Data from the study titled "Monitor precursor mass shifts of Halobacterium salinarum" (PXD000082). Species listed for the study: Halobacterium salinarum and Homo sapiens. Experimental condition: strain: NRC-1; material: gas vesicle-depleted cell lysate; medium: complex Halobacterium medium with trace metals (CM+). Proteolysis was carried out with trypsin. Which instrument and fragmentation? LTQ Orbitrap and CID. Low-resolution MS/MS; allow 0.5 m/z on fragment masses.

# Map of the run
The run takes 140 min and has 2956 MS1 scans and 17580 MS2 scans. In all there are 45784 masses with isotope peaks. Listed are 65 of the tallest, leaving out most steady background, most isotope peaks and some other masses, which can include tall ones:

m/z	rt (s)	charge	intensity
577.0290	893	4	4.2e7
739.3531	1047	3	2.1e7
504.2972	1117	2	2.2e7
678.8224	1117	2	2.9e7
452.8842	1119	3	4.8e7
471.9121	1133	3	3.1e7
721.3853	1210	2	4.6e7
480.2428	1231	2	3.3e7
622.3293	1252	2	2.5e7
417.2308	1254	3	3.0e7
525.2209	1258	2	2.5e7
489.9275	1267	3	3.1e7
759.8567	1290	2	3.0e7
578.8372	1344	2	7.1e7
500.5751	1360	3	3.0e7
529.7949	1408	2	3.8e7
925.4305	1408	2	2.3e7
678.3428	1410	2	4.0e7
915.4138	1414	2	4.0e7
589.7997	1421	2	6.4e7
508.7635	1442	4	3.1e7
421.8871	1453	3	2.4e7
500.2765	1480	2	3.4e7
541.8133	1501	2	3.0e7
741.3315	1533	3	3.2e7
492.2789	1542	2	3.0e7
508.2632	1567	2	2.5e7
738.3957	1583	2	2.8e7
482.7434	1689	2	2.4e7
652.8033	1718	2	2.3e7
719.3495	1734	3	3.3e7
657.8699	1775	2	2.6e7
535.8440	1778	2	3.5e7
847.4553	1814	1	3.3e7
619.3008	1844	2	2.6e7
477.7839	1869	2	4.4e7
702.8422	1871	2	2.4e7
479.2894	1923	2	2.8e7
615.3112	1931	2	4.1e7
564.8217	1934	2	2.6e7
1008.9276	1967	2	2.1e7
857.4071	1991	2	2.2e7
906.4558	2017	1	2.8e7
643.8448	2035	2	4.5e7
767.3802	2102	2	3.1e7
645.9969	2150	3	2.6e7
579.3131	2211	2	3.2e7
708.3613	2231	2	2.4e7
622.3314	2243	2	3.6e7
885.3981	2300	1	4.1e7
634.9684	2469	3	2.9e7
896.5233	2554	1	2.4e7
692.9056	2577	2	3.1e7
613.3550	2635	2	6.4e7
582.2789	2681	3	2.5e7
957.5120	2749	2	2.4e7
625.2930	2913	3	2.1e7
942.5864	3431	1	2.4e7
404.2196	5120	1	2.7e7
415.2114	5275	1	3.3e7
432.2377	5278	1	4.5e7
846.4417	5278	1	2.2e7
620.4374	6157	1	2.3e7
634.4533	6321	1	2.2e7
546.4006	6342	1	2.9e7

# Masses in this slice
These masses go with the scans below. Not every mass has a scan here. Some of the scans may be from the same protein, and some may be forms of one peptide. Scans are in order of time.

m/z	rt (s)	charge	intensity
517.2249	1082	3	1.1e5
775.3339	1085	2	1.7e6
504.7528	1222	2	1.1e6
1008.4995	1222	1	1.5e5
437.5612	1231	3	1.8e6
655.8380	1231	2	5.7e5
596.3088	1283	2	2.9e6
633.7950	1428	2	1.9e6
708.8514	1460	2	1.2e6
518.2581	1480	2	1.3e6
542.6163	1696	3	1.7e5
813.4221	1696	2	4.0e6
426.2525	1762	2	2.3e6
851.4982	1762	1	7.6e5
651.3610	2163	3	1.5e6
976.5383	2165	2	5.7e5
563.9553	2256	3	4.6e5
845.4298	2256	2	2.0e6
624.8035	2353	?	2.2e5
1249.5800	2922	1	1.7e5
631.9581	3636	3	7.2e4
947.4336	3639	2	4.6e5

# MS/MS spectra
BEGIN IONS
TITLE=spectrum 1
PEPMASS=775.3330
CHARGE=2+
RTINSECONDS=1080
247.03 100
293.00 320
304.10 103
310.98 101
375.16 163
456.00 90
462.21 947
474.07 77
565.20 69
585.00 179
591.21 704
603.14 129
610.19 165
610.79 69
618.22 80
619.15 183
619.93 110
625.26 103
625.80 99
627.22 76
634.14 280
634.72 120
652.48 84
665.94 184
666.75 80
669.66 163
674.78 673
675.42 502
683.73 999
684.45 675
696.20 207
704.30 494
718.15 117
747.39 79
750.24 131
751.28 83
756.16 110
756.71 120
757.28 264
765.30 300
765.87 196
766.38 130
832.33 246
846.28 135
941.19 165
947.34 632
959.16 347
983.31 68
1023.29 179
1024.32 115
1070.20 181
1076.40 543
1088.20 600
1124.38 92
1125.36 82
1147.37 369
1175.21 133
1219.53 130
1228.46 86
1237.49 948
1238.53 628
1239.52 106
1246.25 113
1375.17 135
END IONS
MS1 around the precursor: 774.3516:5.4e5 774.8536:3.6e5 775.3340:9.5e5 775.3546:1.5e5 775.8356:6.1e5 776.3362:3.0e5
Interpretation: SADEAEDQLESAER - 99%
Protein: Biotin carboxylase (acc, Q9HPP8)
Peak labels:
y2 +ER	304.10
y3 +A	375.16
y4 +S	462.21
y5 +E	591.21
y6 +L	704.30
y7 +Q	832.33
y8 +D	947.34
y9 +E	1076.40
y10 +A	1147.37
y12^2 +DE	696.20
b5	474.07
b6 +E	603.14
b7 +D	718.15
b8 +Q	846.28
y10-H2O^2	565.20
b5-H2O	456.00
b12-H2O	1228.46

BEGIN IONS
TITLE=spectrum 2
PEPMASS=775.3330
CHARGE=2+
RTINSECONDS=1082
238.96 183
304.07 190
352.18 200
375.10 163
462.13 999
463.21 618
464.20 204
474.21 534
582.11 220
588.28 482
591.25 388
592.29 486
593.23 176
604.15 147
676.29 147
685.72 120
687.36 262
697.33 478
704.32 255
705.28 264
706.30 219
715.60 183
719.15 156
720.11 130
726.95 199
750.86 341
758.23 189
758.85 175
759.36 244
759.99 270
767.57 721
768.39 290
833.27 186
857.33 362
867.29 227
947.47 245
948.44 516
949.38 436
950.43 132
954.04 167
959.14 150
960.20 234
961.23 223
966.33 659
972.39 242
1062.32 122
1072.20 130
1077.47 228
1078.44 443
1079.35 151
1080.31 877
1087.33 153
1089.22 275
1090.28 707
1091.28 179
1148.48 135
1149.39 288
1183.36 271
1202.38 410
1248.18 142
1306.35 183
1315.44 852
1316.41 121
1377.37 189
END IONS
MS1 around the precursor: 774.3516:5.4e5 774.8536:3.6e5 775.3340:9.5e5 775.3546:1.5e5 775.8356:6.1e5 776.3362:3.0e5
Same precursor as scan 1 and at about the same time. The peaks in common include that scan's b5, y2, y4, y5, y6 and y8.
Interpretation: SADEAEDQLESAER - 85% or something else - 15%
Protein: Biotin carboxylase (acc, Q9HPP8)
Peak labels:
y2 +ER	304.07
y4 +SA	462.13
y5 +E	591.25
y6 +L	704.32
y8 +DQ	947.47
b5	474.21
y3 or a4	375.10
y6-NH3 or y12-H2O^2	687.36

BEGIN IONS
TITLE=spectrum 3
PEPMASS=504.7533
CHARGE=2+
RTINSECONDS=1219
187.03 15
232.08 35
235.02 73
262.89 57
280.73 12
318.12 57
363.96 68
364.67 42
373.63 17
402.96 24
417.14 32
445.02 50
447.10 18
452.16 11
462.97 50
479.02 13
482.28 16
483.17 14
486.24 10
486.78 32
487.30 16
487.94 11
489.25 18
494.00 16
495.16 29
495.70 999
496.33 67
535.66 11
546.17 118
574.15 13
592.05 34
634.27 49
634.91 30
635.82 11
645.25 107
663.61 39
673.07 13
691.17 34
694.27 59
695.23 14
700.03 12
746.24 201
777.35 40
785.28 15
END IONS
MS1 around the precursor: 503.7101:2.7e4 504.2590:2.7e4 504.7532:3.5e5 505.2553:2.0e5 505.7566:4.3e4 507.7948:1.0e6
Interpretation: DFTVEVNGK - 99%
Protein: Biotin carboxylase (acc, Q9HPP8)
Peak labels:
y3 +NGK	318.12
y4 +V	417.14
y5 +E	546.17
y6 +V	645.25
y7 +T	746.24
b2 +DF	262.89
b3 +T	363.96
b4 +V	462.97
b5 +E	592.05
b6 +V	691.17
b4-H2O	445.02
a2	235.02
prec-H2O^2	495.70

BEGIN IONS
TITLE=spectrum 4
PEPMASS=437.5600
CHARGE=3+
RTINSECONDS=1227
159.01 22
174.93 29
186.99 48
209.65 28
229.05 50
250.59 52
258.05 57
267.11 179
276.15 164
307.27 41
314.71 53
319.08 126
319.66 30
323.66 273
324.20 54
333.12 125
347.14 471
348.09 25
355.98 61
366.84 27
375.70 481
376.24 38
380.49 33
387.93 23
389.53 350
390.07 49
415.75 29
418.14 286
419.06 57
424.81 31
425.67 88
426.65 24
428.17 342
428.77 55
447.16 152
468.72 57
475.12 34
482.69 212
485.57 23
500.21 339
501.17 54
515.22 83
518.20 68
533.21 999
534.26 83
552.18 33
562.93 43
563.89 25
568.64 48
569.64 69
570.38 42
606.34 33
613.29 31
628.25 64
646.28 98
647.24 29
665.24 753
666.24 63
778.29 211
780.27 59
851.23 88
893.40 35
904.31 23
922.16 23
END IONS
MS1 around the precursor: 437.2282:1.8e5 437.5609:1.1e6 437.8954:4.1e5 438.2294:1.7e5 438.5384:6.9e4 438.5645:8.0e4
Interpretation: LDHDAIIDAATR - 99%
Protein: Biotin carboxylase (acc, Q9HPP8)
Peak labels:
y2 +TR	276.15
y3 +A	347.14
y4 +A	418.14
y5 +D	533.21
y5^2	267.11
y6 +I	646.28
y6^2	323.66
y8^2 +AI	415.75
b2 +LD	229.05
b5 +HDA	552.18
b6 +I	665.24
b6^2	333.12
b7 +I	778.29
b7^2	389.53
b8 +D	893.40
b8^2	447.16
b9^2 +A	482.69
b10^2 +A	518.20
y2-H2O	258.05
y5-H2O	515.22
y6-H2O	628.25
y4 iso1	419.06
y5 iso1	534.26
b6 iso1	666.24

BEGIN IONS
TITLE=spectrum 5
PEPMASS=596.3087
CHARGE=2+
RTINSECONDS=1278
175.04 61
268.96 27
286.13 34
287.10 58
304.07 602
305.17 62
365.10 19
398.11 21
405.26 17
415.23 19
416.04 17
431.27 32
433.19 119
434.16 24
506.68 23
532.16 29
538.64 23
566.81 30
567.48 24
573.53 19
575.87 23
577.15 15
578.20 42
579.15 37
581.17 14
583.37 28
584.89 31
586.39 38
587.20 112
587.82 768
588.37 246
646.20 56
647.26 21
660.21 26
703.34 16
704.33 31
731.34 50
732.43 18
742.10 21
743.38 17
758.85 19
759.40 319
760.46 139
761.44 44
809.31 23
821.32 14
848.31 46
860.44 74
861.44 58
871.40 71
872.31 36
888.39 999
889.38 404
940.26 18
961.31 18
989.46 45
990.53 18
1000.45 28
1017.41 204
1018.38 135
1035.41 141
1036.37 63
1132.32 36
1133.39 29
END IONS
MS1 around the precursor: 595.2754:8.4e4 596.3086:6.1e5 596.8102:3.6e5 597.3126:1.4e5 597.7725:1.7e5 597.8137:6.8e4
Interpretation: RFEVNLEER - 99%
Protein: Biotin carboxylase (acc, Q9HPP8)
Peak labels:
y1 +R	175.04
y5	660.21
y6 +V	759.40
y7 +E	888.39
y8 +F	1035.41
b4	532.16
b5 +N	646.20
b8 +LEE	1017.41
b8-NH3	1000.45
a6	731.34
a7	860.44
a8	989.46
y2 or b2	304.07
b3 or y3	433.19
prec-H2O^2	587.20
b5 iso1	647.26
y6 iso1	760.46
y7 iso1	889.38
y8 iso1	1036.37

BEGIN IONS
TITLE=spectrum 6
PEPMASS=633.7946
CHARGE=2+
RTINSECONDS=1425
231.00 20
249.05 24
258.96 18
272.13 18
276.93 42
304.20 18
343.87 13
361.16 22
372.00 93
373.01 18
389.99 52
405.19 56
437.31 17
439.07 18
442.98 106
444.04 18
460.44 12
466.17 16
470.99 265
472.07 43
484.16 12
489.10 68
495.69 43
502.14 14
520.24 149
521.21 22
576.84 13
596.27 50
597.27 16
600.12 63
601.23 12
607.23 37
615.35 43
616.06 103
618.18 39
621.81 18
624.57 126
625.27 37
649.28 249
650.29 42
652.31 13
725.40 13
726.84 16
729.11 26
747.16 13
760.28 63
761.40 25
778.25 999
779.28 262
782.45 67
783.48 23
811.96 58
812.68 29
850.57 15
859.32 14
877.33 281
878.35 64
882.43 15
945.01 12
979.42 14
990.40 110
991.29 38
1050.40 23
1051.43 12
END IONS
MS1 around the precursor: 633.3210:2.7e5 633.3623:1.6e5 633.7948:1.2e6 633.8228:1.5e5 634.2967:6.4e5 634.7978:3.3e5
Interpretation: EFLVEEDTER - 99%
Protein: Biotin carboxylase (acc, Q9HPP8)
Peak labels:
y3 +TER	405.19
y4 +D	520.24
y5 +E	649.28
y6 +E	778.25
y7 +V	877.33
y8 +L	990.40
y8^2	495.69
b2 +EF	276.93
b4 +LV	489.10
b5 +E	618.18
y6-H2O	760.28
b3-H2O	372.00
b4-H2O	470.99
b5-H2O	600.12
a2	249.05
prec-H2O^2	624.57
b3-H2O iso1	373.01
b4-H2O iso1	472.07
y4 iso1	521.21
b5-H2O iso1	601.23
y5 iso1	650.29
y6-H2O iso1	761.40
y6 iso1	779.28
y7 iso1	878.35
y8 iso1	991.29

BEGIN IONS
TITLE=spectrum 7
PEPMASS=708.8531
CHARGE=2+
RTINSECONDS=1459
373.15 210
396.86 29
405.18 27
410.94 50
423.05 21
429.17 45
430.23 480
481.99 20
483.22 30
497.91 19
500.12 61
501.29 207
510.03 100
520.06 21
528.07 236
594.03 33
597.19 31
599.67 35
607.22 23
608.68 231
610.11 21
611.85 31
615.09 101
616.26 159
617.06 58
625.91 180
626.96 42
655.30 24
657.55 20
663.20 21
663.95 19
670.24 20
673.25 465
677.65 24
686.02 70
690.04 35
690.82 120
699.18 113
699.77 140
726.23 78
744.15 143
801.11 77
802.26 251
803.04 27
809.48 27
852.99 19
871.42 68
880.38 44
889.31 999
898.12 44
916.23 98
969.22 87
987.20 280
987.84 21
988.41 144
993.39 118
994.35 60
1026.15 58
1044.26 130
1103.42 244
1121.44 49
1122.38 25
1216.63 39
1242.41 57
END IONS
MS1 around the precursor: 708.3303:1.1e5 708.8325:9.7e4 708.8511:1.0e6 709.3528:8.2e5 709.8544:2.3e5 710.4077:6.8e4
Interpretation: SLLDVSEGDAGPTR - 99%
Protein: A-type ATP synthase subunit I (atpI, Q9HND8)
Peak labels:
y3 +PTR	373.15
y4 +G	430.23
y5 +A	501.29
y6 +D	616.26
y7 +G	673.25
y8 +E	802.26
y9 +S	889.31
y11 +DV	1103.42
y12 +L	1216.63
y12^2	608.68
b4	429.17
b5 +V	528.07
b6 +S	615.09
b7 +E	744.15
b8 +G	801.11
b9 +D	916.23
b10 +A	987.20
b11 +G	1044.26
b13 +PT	1242.41
y5-H2O	483.22
y7-H2O	655.30
y9-H2O	871.42
b5-H2O	510.03
b6-H2O	597.19
b7-H2O	726.23
b10-H2O	969.22
a5	500.12
prec-H2O^2	699.77

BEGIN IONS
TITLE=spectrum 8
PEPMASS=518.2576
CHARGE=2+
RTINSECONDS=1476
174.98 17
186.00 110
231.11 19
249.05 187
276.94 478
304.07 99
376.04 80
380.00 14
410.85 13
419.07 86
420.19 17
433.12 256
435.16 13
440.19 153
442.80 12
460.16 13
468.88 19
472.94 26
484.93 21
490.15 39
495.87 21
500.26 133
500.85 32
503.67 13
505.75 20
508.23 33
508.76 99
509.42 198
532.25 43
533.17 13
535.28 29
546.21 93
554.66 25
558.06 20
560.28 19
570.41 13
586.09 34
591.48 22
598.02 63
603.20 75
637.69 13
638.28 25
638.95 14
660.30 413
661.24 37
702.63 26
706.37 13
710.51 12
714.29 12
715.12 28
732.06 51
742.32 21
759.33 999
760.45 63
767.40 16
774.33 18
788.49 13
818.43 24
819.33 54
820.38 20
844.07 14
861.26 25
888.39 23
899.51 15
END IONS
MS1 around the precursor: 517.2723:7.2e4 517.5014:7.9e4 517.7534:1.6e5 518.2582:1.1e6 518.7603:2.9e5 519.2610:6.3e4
Compared with scan 5, the neutral mass is about 156.10 Da lighter. The peaks in common include scan 5's y5, y6 and y7. Moved by the same mass: scan 5's b4 to 376.04 (b3 here), b5 to 490.15 (b4 here), b8 to 861.26 (b7 here).
Interpretation: FEVNLEER - 99%
Protein: Biotin carboxylase (acc, Q9HPP8)
Peak labels:
y2 +ER	304.07
y3 +E	433.12
y4 +L	546.21
y5 +N	660.30
y6 +V	759.33
y7 +E	888.39
b2 +FE	276.94
b3 +V	376.04
b4 +N	490.15
b5 +L	603.20
b7 +EE	861.26
y6-NH3	742.32
a2	249.05
prec-H2O^2	509.42
y5 iso1	661.24
y6 iso1	760.45

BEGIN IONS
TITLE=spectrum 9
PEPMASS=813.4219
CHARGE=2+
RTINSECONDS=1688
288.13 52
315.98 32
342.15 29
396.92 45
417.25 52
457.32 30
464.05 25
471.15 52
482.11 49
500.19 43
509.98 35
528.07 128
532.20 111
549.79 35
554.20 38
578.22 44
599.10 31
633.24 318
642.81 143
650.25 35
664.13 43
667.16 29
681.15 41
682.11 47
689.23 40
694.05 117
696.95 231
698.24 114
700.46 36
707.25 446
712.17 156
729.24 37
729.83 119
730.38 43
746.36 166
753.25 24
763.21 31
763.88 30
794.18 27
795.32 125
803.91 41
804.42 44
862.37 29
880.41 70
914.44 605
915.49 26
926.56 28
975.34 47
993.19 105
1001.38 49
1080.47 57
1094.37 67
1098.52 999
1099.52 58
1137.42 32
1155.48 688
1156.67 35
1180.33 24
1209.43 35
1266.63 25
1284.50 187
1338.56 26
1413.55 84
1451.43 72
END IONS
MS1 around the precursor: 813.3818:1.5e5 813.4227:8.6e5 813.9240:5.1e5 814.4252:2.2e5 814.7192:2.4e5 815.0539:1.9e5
Interpretation: VIEEGPSPALTDELR - 99%
Protein: Biotin carboxylase (acc, Q9HPP8)
Peak labels:
y2 +LR	288.13
y3 +E	417.25
y4 +D	532.20
y5 +T	633.24
y6 +L	746.36
y8 +PA	914.44
y9 +S	1001.38
y10 +P	1098.52
y10^2	549.79
y11 +G	1155.48
y11^2	578.22
y12 +E	1284.50
y12^2	642.81
y13 +E	1413.55
y13^2	707.25
y14^2 +I	763.88
b3 +VIE	342.15
b4 +E	471.15
b5 +G	528.07
b7 +PS	712.17
b9 +PA	880.41
b11 +LT	1094.37
b12 +D	1209.43
b13 +E	1338.56
y6-NH3	729.24
y10-H2O	1080.47
y11-H2O	1137.42
y12-H2O	1266.63
y13-H2O^2	698.24
b9-H2O	862.37
b10-H2O	975.34
a5	500.19
prec-H2O^2	804.42
y8 iso1	915.49
y10 iso1	1099.52
y11 iso1	1156.67

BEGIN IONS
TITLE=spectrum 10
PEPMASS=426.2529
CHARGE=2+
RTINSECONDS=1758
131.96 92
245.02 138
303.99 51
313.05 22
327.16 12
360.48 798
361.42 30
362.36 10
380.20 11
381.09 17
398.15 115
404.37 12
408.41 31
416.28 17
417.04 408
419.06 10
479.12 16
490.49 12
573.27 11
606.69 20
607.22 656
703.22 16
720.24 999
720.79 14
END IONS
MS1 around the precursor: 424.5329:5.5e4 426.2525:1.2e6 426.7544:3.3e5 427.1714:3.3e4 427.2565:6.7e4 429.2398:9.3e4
Interpretation: HIEVQIL - 95%
Protein: Biotin carboxylase (acc, Q9HPP8) (or a close relative)
Peak labels:
y1 +L	131.96
y2 +I	245.02
b4	479.12
b5 +Q	607.22
b5^2	303.99
b6 +I	720.24
b6^2	360.48
prec-H2O^2	417.04

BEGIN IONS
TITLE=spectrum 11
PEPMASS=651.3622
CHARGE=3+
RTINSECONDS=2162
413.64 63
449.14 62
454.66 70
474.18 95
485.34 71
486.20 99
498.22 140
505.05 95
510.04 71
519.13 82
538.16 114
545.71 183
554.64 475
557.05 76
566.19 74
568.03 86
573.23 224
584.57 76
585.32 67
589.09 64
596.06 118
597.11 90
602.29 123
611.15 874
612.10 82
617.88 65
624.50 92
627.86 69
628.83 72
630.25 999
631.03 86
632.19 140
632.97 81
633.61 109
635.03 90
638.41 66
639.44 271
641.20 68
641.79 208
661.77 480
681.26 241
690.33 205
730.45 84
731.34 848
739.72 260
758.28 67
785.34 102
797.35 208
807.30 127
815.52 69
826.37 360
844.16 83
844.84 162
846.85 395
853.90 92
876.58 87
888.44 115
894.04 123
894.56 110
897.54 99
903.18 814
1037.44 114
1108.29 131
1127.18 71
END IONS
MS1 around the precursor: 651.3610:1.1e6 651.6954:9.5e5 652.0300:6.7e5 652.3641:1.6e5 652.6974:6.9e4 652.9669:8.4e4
Interpretation: IQVEHTVTEALTGVDIVK - 99%
Protein: Biotin carboxylase (acc, Q9HPP8)
Peak labels:
y4	474.18
y5 +V	573.23
y6 +G	630.25
y7 +T	731.34
y15^3	538.16
b7	807.30
b8^2 +T	454.66
b9 +E	1037.44
b9^2	519.13
b10^2 +A	554.64
b11^2 +L	611.15
b12^2 +T	661.77
b14^2 +GV	739.72
b16^2 +DI	853.90
b17^2 +V	903.18
y8-H2O	826.37
y9-H2O^2	449.14
y16-H2O^2	846.85
b10-H2O^2	545.71
b11-H2O^2	602.29
b13-H2O^2	681.26
b16-H2O^2	844.84
b17-H2O^2	894.56
b13^2 or b6-H2O	690.33
b15^2 or y15-H2O^2	797.35

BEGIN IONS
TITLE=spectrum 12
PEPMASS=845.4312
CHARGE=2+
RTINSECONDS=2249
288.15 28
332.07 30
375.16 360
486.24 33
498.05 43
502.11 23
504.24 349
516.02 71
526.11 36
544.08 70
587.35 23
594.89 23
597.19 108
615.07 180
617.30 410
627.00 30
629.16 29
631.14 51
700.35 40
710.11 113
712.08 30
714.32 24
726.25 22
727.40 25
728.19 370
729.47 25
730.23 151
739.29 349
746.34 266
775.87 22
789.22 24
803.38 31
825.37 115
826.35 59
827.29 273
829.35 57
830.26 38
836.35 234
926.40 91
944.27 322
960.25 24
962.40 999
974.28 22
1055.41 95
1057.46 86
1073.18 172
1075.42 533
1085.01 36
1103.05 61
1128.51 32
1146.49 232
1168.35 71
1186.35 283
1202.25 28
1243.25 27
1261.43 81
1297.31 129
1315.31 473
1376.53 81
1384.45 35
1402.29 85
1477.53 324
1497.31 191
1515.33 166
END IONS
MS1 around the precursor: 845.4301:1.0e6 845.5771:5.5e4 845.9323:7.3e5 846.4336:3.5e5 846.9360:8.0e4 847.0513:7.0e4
Interpretation: IVTDDALDTELESIR - 99%
Protein: A-type ATP synthase subunit I (atpI, Q9HND8)
Peak labels:
y2 +IR	288.15
y3 +S	375.16
y4 +E	504.24
y5 +L	617.30
y6 +E	746.34
y8 +DT	962.40
y9 +L	1075.42
y10 +A	1146.49
y11 +D	1261.43
y11^2	631.14
y12 +D	1376.53
y13 +T	1477.53
y13^2	739.29
b5	544.08
b6 +A	615.07
b7 +L	728.19
b9 +DT	944.27
b10 +E	1073.18
b11 +L	1186.35
b12 +E	1315.31
b13 +S	1402.29
y4-H2O	486.24
y7-H2O	829.35
y9-H2O	1057.46
y10-H2O	1128.51
y13-H2O^2	730.23
b5-H2O	526.11
b6-H2O	597.19
b7-H2O	710.11
b8-H2O	825.37
b9-H2O	926.40
b10-H2O	1055.41
b11-H2O	1168.35
b12-H2O	1297.31
b13-H2O	1384.45
a5	516.02
prec-H2O^2	836.35
b8-H2O iso1	826.35

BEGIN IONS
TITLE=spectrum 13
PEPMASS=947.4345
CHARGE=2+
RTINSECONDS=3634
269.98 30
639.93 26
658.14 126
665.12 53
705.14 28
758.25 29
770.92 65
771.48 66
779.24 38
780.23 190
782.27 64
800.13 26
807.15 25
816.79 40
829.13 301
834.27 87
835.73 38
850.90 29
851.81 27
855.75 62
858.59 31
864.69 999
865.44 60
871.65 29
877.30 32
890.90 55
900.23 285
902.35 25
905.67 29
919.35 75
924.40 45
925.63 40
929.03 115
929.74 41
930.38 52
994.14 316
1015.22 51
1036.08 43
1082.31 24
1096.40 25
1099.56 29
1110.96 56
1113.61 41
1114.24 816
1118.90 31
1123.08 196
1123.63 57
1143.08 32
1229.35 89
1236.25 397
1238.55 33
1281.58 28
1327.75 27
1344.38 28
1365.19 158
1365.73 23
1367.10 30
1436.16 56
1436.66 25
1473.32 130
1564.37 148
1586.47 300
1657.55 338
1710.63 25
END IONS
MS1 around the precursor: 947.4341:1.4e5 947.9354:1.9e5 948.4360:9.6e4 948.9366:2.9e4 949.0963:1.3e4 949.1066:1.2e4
Interpretation: DTIQAEIEDVDDELAAF - 99%
Protein: A-type ATP synthase subunit I (atpI, Q9HND8)
Peak labels:
y6	665.12
y7 +D	780.23
y9 +DV	994.14
y10 +E	1123.08
y11 +I	1236.25
y12 +E	1365.19
y14 +QA	1564.37
b6	658.14
b7 +I	770.92
b8 +E	900.23
b9 +D	1015.22
b10 +V	1114.24
b11 +D	1229.35
b12 +D	1344.38
b13 +E	1473.32
b14 +L	1586.47
b15 +A	1657.55
b6-H2O	639.93
b10-H2O	1096.40
b16-H2O	1710.63

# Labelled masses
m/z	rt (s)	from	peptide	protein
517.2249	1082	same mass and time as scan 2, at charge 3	SADEAEDQLESAER	acc
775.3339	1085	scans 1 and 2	SADEAEDQLESAER	acc
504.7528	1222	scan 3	DFTVEVNGK	acc
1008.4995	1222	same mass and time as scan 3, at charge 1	DFTVEVNGK	acc
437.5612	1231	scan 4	LDHDAIIDAATR	acc
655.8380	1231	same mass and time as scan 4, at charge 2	LDHDAIIDAATR	acc
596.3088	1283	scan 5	RFEVNLEER	acc
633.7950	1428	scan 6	EFLVEEDTER	acc
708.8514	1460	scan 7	SLLDVSEGDAGPTR	atpI
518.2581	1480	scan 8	FEVNLEER	acc
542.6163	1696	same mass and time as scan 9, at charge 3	VIEEGPSPALTDELR	acc
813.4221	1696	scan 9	VIEEGPSPALTDELR	acc
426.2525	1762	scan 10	HIEVQIL	acc (or a close relative)
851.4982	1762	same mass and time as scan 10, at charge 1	HIEVQIL	acc (or a close relative)
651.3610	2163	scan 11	IQVEHTVTEALTGVDIVK	acc
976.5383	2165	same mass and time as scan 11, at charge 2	IQVEHTVTEALTGVDIVK	acc
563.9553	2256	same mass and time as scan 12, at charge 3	IVTDDALDTELESIR	atpI
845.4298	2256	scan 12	IVTDDALDTELESIR	atpI
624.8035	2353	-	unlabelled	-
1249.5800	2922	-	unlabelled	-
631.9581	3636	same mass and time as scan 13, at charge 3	DTIQAEIEDVDDELAAF	atpI
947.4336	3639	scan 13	DTIQAEIEDVDDELAAF	atpI

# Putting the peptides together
- Scans 1, 2, 3, 4, 5, 6, 8, 9, 10 and 11: 9 peptides of Biotin carboxylase (acc, Q9HPP8). These scans cover residues 61-72, 174-187, 209-215, 239-253, 276-285, 306-323 and 489-506 of its 610 residues. 1 of the peptides could also come from a close relative.
- Scans 7, 12 and 13: 3 peptides of A-type ATP synthase subunit I (atpI, Q9HND8). These scans cover residues 68-96 and 223-239 of its 722 residues.